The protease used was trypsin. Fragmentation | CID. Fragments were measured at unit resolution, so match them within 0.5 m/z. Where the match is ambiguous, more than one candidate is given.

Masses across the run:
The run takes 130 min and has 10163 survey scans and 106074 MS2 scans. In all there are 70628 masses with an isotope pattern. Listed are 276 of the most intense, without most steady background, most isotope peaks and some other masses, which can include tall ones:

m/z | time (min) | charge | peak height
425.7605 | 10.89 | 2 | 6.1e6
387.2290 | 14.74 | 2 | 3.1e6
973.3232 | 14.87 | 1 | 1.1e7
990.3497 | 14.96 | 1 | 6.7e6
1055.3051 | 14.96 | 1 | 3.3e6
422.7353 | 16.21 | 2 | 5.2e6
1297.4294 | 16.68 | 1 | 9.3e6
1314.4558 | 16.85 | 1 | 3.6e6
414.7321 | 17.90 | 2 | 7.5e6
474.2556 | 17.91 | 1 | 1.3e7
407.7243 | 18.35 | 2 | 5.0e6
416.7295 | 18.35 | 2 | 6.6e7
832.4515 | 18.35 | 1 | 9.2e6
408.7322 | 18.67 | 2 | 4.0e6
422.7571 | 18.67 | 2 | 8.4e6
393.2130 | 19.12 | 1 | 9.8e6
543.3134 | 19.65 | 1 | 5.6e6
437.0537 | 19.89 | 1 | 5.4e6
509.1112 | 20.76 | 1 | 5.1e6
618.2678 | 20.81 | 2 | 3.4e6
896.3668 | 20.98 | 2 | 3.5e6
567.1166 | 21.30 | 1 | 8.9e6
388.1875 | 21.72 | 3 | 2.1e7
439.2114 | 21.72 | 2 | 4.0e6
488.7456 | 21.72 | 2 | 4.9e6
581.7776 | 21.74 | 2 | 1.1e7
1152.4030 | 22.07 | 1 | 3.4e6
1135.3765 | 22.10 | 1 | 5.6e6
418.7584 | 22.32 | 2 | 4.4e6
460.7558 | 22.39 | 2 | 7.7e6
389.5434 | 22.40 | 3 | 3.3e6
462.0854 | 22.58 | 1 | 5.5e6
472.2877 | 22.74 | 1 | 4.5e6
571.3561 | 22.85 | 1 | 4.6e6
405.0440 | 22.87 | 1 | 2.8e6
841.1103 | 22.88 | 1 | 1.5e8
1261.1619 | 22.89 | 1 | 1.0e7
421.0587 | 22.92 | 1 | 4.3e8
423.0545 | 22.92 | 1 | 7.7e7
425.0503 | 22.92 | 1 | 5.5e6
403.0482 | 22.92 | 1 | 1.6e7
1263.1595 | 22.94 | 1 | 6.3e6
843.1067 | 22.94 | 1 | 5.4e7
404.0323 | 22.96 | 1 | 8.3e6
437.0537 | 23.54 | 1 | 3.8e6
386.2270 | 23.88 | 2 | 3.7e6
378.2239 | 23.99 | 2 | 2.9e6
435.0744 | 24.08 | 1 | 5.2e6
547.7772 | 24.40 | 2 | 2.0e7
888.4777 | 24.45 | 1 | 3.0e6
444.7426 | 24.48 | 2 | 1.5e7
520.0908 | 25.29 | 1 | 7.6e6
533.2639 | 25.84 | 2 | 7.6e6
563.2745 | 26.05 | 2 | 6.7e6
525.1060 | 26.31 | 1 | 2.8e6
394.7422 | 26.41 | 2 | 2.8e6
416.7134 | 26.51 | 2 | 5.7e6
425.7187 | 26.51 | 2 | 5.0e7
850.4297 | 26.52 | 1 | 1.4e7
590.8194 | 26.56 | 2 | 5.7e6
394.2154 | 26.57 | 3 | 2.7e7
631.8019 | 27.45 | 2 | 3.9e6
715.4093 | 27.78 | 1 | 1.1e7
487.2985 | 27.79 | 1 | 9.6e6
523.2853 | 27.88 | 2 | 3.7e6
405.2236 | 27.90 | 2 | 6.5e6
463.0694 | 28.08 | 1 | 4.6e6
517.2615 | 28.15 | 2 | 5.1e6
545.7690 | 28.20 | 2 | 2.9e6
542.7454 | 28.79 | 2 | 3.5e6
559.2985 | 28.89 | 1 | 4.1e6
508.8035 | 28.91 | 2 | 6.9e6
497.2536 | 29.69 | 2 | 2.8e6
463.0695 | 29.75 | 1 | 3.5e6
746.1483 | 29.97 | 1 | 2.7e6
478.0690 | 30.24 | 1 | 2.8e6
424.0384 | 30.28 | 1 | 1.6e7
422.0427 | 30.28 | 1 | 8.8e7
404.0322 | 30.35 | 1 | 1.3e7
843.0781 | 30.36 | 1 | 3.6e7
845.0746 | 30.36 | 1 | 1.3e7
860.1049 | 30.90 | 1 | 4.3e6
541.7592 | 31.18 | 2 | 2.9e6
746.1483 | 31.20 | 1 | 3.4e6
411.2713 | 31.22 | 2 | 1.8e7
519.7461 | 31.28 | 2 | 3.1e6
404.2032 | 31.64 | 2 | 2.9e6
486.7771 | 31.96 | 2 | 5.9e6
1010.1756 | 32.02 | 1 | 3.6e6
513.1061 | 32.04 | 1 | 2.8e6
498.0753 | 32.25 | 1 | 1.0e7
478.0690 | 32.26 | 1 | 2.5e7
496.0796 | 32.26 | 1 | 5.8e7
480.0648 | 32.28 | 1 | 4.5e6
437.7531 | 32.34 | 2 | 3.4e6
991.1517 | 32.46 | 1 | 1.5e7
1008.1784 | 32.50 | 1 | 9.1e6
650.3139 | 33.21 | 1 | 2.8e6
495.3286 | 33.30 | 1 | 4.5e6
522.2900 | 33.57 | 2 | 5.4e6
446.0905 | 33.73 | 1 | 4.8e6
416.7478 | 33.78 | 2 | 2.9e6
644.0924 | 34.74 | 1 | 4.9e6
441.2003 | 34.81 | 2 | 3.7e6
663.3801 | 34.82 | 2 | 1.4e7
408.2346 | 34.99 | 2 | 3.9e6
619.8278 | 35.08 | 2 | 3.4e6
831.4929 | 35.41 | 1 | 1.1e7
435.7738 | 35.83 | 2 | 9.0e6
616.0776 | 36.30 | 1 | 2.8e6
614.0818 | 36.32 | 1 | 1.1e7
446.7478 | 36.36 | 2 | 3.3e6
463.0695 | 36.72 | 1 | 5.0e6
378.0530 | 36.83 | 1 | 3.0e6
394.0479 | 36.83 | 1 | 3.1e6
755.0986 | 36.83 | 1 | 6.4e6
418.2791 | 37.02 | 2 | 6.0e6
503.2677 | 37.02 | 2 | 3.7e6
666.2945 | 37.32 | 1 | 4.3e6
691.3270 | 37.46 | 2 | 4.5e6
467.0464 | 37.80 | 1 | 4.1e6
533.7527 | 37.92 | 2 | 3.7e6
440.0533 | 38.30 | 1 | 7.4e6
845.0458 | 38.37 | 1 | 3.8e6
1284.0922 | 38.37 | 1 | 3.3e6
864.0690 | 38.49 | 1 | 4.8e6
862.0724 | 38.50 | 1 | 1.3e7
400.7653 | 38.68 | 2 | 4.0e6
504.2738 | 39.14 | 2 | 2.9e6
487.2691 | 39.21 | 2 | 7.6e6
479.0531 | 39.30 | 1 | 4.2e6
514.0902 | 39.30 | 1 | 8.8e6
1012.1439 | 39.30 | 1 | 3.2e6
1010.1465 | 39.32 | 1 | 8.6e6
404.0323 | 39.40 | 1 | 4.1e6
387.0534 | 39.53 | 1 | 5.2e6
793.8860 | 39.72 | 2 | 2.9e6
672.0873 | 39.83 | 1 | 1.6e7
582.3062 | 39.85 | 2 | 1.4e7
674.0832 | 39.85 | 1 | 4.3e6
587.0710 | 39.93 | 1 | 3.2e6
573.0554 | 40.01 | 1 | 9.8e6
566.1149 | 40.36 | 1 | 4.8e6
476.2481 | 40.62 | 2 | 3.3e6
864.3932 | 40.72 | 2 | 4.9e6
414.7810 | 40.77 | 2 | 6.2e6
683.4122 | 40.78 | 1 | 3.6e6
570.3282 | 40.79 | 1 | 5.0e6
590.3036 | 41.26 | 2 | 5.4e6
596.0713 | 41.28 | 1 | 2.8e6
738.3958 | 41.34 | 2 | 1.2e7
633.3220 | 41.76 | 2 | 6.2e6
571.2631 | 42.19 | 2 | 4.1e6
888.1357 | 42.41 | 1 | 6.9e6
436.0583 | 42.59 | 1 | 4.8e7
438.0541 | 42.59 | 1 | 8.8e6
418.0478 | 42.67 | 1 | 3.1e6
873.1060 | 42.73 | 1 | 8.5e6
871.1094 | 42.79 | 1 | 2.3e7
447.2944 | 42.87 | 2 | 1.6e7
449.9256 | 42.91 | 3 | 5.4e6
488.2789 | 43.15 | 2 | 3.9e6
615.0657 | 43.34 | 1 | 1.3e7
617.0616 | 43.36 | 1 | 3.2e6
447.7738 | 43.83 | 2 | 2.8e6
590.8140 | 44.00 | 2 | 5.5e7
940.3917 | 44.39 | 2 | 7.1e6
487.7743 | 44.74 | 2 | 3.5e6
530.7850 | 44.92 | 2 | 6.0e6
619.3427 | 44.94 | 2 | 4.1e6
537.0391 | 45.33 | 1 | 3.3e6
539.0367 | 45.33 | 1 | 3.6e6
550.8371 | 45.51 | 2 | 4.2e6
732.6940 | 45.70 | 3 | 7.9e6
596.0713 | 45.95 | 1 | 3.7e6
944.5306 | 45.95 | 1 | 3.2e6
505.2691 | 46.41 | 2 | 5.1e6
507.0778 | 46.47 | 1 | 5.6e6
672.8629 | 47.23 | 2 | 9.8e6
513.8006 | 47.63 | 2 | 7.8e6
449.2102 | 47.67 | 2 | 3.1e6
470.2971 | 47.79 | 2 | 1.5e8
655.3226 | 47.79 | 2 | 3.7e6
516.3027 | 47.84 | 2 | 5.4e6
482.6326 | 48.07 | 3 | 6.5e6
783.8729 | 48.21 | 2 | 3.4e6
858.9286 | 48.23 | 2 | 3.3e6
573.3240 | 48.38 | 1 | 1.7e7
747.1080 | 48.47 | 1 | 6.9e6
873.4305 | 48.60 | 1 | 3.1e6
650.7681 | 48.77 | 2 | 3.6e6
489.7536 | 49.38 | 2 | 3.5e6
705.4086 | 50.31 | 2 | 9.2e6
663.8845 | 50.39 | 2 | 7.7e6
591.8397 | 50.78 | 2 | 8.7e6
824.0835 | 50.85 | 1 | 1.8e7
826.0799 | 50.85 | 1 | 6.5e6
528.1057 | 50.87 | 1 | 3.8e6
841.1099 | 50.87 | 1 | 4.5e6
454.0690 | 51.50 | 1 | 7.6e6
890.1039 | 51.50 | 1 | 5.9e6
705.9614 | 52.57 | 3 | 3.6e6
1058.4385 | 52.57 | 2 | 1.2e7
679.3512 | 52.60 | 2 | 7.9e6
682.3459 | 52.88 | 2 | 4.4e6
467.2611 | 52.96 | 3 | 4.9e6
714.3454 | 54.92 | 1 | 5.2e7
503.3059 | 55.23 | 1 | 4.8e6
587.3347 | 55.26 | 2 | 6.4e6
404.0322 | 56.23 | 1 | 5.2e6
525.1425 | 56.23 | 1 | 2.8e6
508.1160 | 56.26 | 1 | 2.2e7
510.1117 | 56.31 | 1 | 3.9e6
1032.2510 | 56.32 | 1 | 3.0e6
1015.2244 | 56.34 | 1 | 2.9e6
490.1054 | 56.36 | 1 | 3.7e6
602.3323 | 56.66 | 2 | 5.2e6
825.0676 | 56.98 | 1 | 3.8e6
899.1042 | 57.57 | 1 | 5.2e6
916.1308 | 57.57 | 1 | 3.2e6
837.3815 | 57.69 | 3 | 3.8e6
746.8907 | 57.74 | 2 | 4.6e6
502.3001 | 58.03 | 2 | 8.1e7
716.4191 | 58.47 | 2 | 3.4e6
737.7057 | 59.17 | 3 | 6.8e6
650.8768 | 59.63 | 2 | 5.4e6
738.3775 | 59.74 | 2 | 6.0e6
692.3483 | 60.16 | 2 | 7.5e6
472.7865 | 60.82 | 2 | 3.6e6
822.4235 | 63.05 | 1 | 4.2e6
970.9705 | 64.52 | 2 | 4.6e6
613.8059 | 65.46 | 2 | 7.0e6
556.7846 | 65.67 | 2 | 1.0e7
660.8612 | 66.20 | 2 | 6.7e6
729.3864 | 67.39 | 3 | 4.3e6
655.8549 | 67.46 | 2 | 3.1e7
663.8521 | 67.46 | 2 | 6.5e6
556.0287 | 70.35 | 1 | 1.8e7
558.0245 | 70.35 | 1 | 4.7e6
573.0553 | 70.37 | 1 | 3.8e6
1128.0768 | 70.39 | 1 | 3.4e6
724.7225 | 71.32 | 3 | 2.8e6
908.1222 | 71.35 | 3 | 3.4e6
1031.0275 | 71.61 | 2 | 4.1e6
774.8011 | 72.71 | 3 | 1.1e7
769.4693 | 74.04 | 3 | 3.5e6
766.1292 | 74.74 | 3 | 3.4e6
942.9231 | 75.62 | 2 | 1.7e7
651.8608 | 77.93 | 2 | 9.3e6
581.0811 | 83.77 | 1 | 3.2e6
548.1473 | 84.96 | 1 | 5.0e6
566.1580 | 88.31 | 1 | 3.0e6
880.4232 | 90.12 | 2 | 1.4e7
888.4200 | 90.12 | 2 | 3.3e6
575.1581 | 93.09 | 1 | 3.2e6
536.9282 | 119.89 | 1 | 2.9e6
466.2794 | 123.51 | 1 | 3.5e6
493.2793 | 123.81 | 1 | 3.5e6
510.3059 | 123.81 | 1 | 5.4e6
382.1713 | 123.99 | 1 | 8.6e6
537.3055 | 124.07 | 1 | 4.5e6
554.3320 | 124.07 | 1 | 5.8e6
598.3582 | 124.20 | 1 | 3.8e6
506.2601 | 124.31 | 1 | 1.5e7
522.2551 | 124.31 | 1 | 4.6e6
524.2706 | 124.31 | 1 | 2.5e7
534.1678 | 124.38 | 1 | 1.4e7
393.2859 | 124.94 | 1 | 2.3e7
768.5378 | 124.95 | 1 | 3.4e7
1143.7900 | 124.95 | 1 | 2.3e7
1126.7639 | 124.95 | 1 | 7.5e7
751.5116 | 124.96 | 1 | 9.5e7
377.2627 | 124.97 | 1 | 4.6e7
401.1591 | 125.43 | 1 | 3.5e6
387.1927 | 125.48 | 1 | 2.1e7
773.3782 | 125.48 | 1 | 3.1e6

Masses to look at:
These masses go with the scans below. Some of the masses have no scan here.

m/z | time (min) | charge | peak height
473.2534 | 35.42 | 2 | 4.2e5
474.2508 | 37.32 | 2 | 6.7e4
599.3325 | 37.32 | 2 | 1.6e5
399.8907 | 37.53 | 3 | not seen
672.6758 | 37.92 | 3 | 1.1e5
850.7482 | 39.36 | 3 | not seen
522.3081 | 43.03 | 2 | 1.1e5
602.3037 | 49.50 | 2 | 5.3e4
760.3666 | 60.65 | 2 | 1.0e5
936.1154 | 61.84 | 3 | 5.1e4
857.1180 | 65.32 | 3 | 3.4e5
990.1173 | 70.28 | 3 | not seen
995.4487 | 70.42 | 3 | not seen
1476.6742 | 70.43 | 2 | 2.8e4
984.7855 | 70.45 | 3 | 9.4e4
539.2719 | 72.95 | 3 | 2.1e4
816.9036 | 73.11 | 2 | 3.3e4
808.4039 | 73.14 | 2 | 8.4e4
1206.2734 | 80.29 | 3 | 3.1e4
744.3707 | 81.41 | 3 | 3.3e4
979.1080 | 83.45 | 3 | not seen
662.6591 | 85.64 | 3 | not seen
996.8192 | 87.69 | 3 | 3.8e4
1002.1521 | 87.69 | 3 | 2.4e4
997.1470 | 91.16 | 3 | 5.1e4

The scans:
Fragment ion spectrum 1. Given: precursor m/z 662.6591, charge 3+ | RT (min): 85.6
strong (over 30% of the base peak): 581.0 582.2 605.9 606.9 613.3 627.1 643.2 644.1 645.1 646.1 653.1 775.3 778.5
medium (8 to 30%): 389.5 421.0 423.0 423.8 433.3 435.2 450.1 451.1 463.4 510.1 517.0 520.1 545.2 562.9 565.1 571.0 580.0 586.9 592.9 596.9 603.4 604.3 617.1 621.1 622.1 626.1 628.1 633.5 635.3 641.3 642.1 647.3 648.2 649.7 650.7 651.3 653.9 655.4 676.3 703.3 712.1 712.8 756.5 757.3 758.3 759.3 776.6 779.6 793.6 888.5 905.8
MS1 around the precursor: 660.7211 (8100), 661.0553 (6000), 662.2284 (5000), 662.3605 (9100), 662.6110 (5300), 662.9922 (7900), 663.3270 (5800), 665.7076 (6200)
Fragment assignments:
y3	435.2
y6	778.5
y10++	605.9
y11++	655.4
y12++	712.1
b6	676.3
b7	775.3
b11++	604.3
b12++	653.1
b5-H2O	545.2
b7-H2O	757.3
Top hit: EGNFDLVGNNM[Oxidation]PVFFIR at M+1 (99%)

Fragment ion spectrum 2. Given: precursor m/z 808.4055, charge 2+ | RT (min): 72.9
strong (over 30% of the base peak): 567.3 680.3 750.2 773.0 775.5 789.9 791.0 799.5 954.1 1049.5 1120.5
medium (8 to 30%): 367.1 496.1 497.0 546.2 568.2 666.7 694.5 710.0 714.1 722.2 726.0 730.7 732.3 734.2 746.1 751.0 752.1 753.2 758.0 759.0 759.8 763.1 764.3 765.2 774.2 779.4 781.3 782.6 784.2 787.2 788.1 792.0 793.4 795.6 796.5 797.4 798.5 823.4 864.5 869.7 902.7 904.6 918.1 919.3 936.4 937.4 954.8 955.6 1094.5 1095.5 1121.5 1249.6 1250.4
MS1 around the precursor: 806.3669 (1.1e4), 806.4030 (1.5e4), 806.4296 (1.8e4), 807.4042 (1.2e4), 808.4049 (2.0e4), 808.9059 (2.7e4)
Fragment assignments:
y3	367.1
y4	496.1
y5	567.3
y6	680.3
y7	793.4
y8	864.5
y10	1094.5
b8	823.4
b9	936.4
b10	1049.5
b11	1120.5
b12	1249.6
b7-H2O	734.2
p-H2O++	799.5
y5 13C	568.2
b9 13C	937.4
y10 13C	1095.5
b11 13C	1121.5
b12 13C	1250.4
Top hit: GVMYATEALLAEYGK (99%)

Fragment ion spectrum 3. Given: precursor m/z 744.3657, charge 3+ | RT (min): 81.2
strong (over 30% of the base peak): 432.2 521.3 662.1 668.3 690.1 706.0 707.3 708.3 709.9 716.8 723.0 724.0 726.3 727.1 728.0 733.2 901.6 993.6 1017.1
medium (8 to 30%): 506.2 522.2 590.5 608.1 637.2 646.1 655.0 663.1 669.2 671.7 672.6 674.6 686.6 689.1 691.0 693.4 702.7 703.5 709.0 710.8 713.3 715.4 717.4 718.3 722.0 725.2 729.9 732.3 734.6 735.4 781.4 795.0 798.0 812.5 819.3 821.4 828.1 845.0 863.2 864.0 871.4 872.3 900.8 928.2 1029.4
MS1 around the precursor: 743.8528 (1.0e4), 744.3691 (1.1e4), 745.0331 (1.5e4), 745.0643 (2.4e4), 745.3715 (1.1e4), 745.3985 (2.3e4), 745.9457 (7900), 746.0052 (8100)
Fragment assignments:
y5	637.2
y6	708.3
y7	821.4
y15++	812.5
y18++	1017.1
b13++	706.0
b15++	798.0
b16++	871.4
b17++	928.2
b18++	993.6
Top hit: VVYFVNSGTEANELAM[Oxidation]LMAR (45%); or VVYFVNSGTEANELAMLM[Oxidation]AR (45%)

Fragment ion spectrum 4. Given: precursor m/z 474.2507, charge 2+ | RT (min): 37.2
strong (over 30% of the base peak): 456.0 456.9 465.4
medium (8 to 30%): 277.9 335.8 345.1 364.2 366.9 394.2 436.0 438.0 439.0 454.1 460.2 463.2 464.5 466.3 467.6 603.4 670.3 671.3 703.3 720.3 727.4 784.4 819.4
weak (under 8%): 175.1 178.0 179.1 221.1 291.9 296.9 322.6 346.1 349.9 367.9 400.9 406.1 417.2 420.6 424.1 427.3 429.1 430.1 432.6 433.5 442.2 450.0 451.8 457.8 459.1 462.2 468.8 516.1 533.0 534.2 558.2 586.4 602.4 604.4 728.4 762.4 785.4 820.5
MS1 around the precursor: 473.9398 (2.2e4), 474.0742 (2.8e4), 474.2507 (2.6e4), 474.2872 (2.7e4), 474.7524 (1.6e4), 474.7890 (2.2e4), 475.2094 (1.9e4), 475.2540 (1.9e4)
Fragment assignments:
y1	175.1
y3	345.1
y4	460.2
y6	670.3
y6++	335.8
y7	727.4
y7++	364.2
y8	784.4
b2	221.1
b3	277.9
y4-H2O	442.2
p-H2O++	465.4
y7 13C	728.4
y8 13C	785.4
Top hit: YGGPLDVAR (99%)

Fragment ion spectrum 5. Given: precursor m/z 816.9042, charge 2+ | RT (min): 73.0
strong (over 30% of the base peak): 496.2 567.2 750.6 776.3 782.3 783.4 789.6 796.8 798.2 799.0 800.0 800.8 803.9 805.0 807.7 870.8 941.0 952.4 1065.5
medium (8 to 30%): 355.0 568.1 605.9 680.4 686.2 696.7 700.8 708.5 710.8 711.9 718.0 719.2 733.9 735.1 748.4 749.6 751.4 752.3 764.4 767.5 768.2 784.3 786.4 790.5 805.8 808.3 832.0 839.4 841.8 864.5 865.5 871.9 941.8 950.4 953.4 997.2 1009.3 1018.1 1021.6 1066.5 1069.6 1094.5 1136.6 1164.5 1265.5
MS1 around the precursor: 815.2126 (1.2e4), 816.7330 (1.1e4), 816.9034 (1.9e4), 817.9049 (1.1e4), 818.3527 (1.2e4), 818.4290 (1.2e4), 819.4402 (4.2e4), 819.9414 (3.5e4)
Fragment assignments:
y4	496.2
y5	567.2
y6	680.4
y8	864.5
y10	1094.5
b7	768.2
b8	839.4
b9	952.4
b10	1065.5
b11	1136.6
b12	1265.5
p-H2O++	807.7
b9 13C	953.4
b10 13C	1066.5
Top hit: GVM[Oxidation]YATEALLAEYGK at M+1 (99%)

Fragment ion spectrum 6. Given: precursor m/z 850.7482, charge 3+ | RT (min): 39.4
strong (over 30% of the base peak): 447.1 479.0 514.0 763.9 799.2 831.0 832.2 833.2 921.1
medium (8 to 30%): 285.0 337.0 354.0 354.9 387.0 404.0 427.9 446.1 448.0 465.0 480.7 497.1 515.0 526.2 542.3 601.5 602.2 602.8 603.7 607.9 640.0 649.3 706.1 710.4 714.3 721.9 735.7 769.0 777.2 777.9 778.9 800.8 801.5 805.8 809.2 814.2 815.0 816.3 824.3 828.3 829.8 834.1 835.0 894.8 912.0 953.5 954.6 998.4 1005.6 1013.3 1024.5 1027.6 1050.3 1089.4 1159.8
Fragment assignments:
y6	542.3
y8	710.4
y9	824.3
y10	953.5
y11	1024.5
b13++	607.9
b16++	714.3
b17++	763.9
b18++	799.2
b20++	921.1
b20-H2O++	912.0
b24++ or a12	1089.4
Top hit: AAADHPSPSPDAPAAAVAENPAPAAAGR (90%)

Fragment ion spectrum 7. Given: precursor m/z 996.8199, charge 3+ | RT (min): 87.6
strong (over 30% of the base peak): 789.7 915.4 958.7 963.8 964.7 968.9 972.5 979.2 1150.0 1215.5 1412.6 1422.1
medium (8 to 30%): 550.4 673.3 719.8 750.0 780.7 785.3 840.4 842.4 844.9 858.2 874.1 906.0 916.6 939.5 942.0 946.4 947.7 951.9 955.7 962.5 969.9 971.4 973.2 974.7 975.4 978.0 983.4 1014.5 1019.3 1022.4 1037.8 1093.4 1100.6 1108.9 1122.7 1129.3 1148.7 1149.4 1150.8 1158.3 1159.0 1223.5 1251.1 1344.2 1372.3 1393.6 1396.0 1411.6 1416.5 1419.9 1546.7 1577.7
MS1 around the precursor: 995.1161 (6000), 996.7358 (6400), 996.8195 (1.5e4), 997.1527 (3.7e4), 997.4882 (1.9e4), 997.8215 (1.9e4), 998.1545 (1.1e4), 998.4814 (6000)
Fragment assignments:
y6	673.3
y8	915.4
y14	1577.7
y14++	789.7
y20++	1093.4
b14	1411.6
b20++	1037.8
b22++	1158.3
b23++	1215.5
b26++	1372.3
b27++	1422.1
b12-NH3	1223.5
b14-H2O	1393.6
b27-H2O++	1412.6
b8-H2O or y7-NH3	785.3
Top hit: LMNGDNTGPINIGNPGEFTMLELAENVK (60%)

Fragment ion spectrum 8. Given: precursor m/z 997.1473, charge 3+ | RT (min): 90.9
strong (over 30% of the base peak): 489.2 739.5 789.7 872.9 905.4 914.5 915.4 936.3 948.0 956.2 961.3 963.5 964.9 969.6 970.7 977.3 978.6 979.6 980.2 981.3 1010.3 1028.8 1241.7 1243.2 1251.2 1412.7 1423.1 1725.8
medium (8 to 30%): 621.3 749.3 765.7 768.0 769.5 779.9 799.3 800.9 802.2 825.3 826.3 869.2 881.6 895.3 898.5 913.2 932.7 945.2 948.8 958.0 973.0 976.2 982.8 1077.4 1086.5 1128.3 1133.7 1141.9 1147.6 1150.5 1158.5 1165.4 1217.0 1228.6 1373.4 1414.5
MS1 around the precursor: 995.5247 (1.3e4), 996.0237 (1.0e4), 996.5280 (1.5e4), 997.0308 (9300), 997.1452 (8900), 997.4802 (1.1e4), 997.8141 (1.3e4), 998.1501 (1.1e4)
Fragment assignments:
y4	489.2
y7	802.2
y8	915.4
y10	1147.6
y14++	789.7
y26++	1373.4
b11	1128.3
b12	1241.7
b14	1412.7
b24++	1251.2
y8-NH3	898.5
b18-H2O++	913.2
b19-H2O++	963.5
Top hit: LMN[Deamidated]GDNTGPINIGNPGEFTMLELAENVK (60%); or LMNGDN[Deamidated]TGPINIGNPGEFTMLELAENVK (10%); or LMNGDNTGPIN[Deamidated]IGNPGEFTMLELAENVK (10%)

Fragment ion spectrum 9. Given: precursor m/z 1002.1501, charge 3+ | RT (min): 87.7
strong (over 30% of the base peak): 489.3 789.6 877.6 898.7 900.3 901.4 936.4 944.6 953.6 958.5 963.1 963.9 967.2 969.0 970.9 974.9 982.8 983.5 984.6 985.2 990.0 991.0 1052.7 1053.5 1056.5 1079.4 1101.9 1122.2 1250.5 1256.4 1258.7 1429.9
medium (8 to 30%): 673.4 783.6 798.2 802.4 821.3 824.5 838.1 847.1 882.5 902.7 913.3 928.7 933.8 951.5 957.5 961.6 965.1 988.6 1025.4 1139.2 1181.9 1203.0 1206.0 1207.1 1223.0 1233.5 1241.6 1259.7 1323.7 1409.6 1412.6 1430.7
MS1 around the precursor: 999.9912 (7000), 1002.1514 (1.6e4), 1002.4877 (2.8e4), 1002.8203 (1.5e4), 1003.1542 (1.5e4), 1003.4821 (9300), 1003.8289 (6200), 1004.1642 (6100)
Fragment assignments:
y4	489.3
y6	673.4
y7	802.4
y14++	789.6
y18++	988.6
y21++	1122.2
b12	1256.4
b21++	1101.9
b23++	1223.0
b24++	1258.7
b27++	1429.9
b14-H2O	1409.6
Top hit: LM[Oxidation]NGDNTGPINIGNPGEFTMLELAENVK (90%)

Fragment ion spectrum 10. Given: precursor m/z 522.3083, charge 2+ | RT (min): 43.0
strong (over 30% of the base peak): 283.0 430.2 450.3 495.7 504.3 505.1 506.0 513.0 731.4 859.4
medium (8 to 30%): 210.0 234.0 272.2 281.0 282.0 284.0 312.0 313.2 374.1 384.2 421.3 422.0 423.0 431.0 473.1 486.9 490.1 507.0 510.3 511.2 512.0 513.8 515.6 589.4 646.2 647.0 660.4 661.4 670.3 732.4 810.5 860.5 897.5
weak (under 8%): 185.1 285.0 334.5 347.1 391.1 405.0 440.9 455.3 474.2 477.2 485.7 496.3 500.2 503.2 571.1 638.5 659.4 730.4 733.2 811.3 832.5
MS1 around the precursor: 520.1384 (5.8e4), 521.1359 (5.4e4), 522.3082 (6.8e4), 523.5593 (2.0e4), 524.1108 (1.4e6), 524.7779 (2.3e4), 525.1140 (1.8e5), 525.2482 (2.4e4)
Fragment assignments:
y2	234.0
y3	347.1
y5	589.4
y6	660.4
y7	731.4
y8	859.4
y8++	430.2
y9++	486.9
b2	185.1
b3	313.2
b4	384.2
b5	455.3
b8	810.5
b9	897.5
p-H2O++	513.0
y6 13C	661.4
y7 13C	732.4
b8 13C	811.3
y8 13C	860.5
Top hit: ALQAAEILSK (99%)

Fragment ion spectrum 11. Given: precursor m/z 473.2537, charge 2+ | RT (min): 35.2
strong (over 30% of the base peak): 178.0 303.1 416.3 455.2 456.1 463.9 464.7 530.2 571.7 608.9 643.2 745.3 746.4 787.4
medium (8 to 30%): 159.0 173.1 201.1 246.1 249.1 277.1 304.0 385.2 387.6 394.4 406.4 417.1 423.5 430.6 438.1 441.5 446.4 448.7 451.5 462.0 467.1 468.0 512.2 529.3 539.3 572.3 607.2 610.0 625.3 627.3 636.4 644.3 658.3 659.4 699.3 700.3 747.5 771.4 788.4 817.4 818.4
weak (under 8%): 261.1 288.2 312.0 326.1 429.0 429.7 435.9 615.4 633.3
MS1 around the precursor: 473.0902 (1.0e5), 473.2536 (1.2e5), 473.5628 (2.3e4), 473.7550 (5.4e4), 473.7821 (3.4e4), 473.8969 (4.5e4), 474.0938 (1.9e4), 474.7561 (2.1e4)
Fragment assignments:
y2	246.1
y3	303.1
y4	416.3
y5	529.3
y6	658.3
y7	787.4
y7++	394.4
y8++	429.7
b2	159.0
b3	288.2
b5	530.2
b6	643.2
b7	700.3
b8	771.4
b5-H2O	512.2
b6-H2O	625.3
p-H2O++	463.9
b6 13C	644.3
y6 13C	659.4
y7 13C	788.4
Top hit: SAEELLGAR (99%)

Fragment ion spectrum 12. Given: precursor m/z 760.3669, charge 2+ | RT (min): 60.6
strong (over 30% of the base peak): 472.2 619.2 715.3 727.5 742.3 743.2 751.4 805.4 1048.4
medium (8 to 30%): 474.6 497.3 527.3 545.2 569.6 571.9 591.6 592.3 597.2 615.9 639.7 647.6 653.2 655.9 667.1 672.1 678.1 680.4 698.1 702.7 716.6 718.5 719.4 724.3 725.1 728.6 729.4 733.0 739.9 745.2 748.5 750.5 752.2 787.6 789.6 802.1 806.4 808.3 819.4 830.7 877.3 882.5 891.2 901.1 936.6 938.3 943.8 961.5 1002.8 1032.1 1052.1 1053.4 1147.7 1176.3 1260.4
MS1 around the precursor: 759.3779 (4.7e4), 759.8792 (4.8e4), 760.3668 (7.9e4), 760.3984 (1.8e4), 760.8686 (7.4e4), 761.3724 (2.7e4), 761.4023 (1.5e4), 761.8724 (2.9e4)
Fragment assignments:
y4	472.2
y5	619.2
y6	748.5
y7	805.4
y9	961.5
b7	715.3
b10	1048.4
b12	1260.4
p-H2O++	751.4
y7 13C	806.4
Top hit: SNEDLGVGEFPDLK (99%)

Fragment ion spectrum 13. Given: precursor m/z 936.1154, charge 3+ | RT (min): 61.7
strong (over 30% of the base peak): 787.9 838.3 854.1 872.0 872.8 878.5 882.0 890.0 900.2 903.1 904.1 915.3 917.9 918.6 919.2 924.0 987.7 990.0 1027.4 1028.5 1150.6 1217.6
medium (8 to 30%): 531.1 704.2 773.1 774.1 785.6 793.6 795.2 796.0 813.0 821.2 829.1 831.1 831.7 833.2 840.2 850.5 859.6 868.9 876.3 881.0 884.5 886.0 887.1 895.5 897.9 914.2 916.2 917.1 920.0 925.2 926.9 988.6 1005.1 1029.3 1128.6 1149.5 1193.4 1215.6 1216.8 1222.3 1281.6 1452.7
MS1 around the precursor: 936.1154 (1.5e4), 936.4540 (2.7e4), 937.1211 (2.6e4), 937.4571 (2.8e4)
Fragment assignments:
y9	1027.4
y10	1128.6
y11	1215.6
y16++	868.9
b15++	796.0
b17++	890.0
b17-H2O++	881.0
b24++ or y23++	1281.6
y9 13C	1028.5
Top hit: AGDKLDQLDIYDGDASTPVEETVEPK at M+1 (90%)

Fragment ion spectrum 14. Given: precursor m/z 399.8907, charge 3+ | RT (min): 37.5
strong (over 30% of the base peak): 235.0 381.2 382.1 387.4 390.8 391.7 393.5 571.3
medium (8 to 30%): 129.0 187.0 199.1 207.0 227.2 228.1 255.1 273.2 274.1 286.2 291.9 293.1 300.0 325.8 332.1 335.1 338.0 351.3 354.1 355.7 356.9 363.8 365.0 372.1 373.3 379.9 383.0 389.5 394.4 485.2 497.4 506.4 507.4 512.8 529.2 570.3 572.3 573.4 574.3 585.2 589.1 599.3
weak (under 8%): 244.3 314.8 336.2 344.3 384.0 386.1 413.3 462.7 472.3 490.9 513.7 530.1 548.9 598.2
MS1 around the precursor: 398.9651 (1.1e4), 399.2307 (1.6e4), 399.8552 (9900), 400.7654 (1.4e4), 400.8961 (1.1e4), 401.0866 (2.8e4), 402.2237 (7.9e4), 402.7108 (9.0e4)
Fragment assignments:
y2	274.1
y4	472.3
y5	529.2
y7++	351.3
y11++	506.4
b2	187.0
b7	598.2
b8++	335.1
b9++	363.8
b11++	462.7
Top hit: ADPAAATAGVVVR (99%)

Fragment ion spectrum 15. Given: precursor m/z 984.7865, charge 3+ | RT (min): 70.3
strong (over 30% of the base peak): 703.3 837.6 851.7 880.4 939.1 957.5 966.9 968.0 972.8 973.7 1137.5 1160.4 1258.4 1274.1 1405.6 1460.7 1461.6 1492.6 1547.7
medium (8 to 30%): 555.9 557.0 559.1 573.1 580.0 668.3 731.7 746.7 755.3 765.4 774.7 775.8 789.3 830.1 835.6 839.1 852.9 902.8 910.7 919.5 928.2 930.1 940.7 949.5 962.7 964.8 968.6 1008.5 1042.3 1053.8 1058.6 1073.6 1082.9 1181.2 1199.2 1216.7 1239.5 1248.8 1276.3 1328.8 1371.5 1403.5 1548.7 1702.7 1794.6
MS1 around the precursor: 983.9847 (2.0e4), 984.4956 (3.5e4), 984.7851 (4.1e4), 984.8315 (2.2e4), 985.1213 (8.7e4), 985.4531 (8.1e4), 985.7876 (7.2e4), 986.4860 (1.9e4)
Fragment assignments:
y7	765.4
y8	880.4
y9	1008.5
y10	1137.5
y13	1460.7
y14	1547.7
y14++	774.7
y15++	839.1
y17++	939.1
y20++	1082.9
b7	789.3
b13	1405.6
b13++	703.3
b14	1492.6
b14++	746.7
b16	1702.7
b16++	851.7
b18++	972.8
b21++	1160.4
b22++	1216.7
y17-H2O++	930.1
y20-H2O++	1073.6
y22-H2O++	1181.2
y13 13C	1461.6
y14 13C	1548.7
Top hit: QMEANQSGETSLESPLLEQDMLTDASK (90%)

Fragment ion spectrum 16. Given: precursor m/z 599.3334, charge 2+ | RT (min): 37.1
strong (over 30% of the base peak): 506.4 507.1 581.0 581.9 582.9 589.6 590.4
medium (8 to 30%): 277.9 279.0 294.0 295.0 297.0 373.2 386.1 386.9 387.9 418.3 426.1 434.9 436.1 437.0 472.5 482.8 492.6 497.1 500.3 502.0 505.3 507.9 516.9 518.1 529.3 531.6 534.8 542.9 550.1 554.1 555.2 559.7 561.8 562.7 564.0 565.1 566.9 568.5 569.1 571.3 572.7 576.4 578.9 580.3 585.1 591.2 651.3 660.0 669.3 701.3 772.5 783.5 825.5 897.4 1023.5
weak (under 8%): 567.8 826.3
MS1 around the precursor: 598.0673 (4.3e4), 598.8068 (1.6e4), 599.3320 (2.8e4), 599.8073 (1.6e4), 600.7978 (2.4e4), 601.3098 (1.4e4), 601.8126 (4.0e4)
Fragment assignments:
y3	373.2
y5	529.3
y7	701.3
y8	772.5
y8++	386.9
y11++	506.4
y12++	564.0
b5	426.1
b6	497.1
b8	669.3
b12	1023.5
b7-H2O	580.3
b8-H2O	651.3
b10 or y9-H2O	825.5
p-H2O++	590.4
Top hit: ADPAAATAGVVVR (99%)

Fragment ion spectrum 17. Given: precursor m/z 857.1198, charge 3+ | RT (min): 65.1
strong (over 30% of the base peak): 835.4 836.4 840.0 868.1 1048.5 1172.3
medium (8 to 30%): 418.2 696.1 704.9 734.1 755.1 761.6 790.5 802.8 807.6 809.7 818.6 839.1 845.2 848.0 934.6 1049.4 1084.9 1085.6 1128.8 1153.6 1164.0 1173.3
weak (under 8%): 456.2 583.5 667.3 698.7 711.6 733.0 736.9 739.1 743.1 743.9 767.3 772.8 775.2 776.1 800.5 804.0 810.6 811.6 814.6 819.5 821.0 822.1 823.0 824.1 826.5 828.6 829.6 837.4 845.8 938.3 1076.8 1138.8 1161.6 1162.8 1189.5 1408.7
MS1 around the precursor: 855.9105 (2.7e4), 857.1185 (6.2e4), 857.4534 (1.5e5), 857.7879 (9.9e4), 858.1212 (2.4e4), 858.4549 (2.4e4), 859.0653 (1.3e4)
Fragment assignments:
y5	667.3
y7	835.4
y7++	418.2
y8	934.6
y9	1048.5
y10	1161.6
y15++	828.6
y20++	1084.9
y21++	1128.8
y22++	1172.3
b14	1408.7
b14++	704.9
b15++	761.6
b16++	818.6
b17++	868.1
b14-H2O++	696.1
y7 13C	836.4
y9 13C	1049.4
Top hit: IISSPLTMASHGNVLNVPAYETVR (45%); or IISSPLTMASHGNVINVPAYETVR (45%)

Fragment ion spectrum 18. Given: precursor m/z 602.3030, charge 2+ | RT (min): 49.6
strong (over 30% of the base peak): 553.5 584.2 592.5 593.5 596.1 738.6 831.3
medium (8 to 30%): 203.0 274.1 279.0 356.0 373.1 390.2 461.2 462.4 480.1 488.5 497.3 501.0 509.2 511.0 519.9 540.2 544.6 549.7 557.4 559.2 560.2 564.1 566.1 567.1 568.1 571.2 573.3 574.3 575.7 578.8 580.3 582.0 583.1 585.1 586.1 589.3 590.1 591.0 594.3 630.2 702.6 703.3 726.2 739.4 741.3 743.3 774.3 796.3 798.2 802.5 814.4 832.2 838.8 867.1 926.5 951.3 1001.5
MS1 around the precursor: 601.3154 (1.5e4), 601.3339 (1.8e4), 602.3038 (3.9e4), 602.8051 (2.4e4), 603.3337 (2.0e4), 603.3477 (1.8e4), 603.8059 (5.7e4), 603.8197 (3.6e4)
Fragment assignments:
y3	390.2
y4	461.2
y5	574.3
y6	703.3
y7	774.3
y8	831.3
y10	1001.5
b2	203.0
b3	274.1
b4	373.1
b7	630.2
b8	743.3
b9	814.4
b9-H2O	796.3
p-H2O++	593.5
y8 13C	832.2
Top hit: TTAVGAEIAHSF (99%)

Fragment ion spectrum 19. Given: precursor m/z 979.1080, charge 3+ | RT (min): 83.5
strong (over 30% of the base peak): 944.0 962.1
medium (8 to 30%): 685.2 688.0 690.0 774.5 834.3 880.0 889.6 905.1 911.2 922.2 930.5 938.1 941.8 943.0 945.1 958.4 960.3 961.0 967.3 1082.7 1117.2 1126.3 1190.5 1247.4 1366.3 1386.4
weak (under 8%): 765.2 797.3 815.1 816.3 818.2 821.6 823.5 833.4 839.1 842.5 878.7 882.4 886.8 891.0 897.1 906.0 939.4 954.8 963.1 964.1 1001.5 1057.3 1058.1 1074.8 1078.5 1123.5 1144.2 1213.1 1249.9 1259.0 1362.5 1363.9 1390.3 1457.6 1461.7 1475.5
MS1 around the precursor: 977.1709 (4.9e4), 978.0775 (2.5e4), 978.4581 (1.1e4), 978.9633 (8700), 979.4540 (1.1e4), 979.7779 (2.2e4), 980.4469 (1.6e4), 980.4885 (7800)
Compared with scan 15, this peptide measures about 17.04 Da lighter. The peaks in common include that scan's y14++, y15++ and y20++. Moved by the same mass: that scan's b14 to 1475.5.
Fragment assignments:
y14++	774.5
y15++	839.1
y20++	1082.7
y21++	1126.3
y22++	1190.5
y23++	1247.4
b6	685.2
b9	958.4
b14	1475.5
b14-H2O	1457.6
b16-H2O++	834.3
Top hit: [Gln->pyro-Glu]-QMEANQSGETSLESPLLEQDMLTDASK (90%)

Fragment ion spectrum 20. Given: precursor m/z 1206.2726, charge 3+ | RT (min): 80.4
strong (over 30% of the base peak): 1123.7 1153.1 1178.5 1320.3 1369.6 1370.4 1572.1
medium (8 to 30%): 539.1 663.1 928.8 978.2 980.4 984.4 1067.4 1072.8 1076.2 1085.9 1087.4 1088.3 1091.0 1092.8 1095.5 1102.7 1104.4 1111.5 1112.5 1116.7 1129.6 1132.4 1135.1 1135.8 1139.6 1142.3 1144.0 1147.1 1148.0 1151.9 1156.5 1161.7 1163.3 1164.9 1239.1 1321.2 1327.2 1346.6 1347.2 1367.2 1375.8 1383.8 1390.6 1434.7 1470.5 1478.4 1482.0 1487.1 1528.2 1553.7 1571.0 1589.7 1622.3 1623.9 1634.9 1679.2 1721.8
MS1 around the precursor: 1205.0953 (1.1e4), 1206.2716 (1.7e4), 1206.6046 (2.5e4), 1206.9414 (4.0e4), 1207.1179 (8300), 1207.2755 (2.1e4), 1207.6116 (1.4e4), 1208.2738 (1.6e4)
Fragment assignments:
y10	1111.5
y19++	1104.4
y20++	1153.1
y23++	1320.3
y24++	1369.6
y27++	1528.2
y28++	1572.1
y29++	1622.3
y30++	1679.2
b6	663.1
b23++	1346.6
b26++	1482.0
b31++	1721.8
y10 13C	1112.5
Top hit: FLLTSTSEVYGDPLQHPQVETYWGNVNPIGVR (99%)

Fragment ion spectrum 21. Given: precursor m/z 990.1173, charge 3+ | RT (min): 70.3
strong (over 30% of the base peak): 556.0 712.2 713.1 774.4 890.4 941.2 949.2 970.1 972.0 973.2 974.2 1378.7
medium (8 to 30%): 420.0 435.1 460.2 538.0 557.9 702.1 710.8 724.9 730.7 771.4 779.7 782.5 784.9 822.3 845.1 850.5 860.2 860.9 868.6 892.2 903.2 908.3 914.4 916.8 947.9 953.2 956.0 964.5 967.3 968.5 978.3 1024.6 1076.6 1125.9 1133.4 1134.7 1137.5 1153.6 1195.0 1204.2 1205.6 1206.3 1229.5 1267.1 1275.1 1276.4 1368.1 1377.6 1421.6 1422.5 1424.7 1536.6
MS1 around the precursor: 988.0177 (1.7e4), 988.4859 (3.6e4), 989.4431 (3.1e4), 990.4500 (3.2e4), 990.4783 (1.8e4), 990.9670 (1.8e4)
Fragment assignments:
y4	420.0
y10	1137.5
y13++	730.7
y14++	774.4
y21++	1125.9
b13	1421.6
b16++	860.2
b17++	916.8
b23++	1275.1
b25++	1368.1
b18-H2O++	972.0
b13 13C	1422.5
Top hit: QM[Oxidation]EANQSGETSLESPLLEQDMLTDASK (35%); or QMEANQSGETSLESPLLEQDM[Oxidation]LTDASK (25%)

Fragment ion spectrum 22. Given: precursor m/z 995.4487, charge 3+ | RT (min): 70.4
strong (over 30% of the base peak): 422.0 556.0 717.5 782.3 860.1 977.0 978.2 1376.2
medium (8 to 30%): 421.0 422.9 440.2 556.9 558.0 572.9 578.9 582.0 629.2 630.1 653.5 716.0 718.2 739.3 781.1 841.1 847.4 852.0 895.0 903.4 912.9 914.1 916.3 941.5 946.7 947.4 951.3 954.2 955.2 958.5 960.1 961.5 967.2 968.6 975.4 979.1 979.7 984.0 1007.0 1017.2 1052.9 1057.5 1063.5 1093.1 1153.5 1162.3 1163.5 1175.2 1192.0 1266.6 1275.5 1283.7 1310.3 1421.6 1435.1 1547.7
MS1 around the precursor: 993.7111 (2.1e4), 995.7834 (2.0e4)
Fragment assignments:
y10	1153.5
y11	1266.6
y13++	739.3
y14++	782.3
y15++	847.4
y16++	903.4
y17++	947.4
b6	718.2
b13	1421.6
b16++	860.1
b17++	916.3
b25++	1376.2
b12-NH3	1275.5
Top hit: QM[Oxidation]EANQSGETSLESPLLEQDM[Oxidation]LTDASK (90%)

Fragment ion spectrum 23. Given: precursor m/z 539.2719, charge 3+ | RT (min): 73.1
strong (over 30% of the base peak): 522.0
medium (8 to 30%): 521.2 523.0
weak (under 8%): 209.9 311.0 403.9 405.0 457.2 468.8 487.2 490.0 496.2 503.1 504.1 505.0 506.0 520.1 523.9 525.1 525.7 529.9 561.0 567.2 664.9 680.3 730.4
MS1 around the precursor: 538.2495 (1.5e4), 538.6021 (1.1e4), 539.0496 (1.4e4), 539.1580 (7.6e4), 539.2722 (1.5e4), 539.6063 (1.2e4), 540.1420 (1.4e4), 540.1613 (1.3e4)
Fragment assignments:
y5	567.2
y13++	730.4
b5	522.0
b10++	525.1
b5 13C	523.0
Top hit: GVMYATEALLAEYGK (90%)

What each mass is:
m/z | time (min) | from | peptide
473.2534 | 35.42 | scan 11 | SAEELLGAR
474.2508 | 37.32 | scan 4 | YGGPLDVAR
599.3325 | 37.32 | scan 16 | ADPAAATAGVVVR
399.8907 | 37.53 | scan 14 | ADPAAATAGVVVR
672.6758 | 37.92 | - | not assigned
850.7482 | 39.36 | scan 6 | AAADHPSPSPDAPAAAVAENPAPAAAGR
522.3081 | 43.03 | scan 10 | ALQAAEILSK
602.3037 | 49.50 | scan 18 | TTAVGAEIAHSF
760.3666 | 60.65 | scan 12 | SNEDLGVGEFPDLK
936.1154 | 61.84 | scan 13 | AGDKLDQLDIYDGDASTPVEETVEPK at M+1
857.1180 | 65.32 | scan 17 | IISSPLTMASHGNVLNVPAYETVR (I or L uncertain)
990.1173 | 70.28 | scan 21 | QM[Oxidation]EANQSGETSLESPLLEQDMLTDASK (only a guess)
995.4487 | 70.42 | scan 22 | QM[Oxidation]EANQSGETSLESPLLEQDM[Oxidation]LTDASK
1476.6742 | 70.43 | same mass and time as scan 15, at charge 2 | QMEANQSGETSLESPLLEQDMLTDASK
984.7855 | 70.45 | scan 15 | QMEANQSGETSLESPLLEQDMLTDASK
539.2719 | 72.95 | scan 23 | GVMYATEALLAEYGK
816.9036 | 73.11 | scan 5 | GVM[Oxidation]YATEALLAEYGK at M+1
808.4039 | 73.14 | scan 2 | GVMYATEALLAEYGK
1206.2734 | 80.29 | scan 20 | FLLTSTSEVYGDPLQHPQVETYWGNVNPIGVR
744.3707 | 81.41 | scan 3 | VVYFVNSGTEANELAM[Oxidation]LMAR (site uncertain)
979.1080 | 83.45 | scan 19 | [Gln->pyro-Glu]-QMEANQSGETSLESPLLEQDMLTDASK
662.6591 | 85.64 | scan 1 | EGNFDLVGNNM[Oxidation]PVFFIR at M+1
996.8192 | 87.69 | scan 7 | LMNGDNTGPINIGNPGEFTMLELAENVK (uncertain)
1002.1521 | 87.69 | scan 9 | LM[Oxidation]NGDNTGPINIGNPGEFTMLELAENVK
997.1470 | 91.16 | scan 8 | LMN[Deamidated]GDNTGPINIGNPGEFTMLELAENVK (uncertain)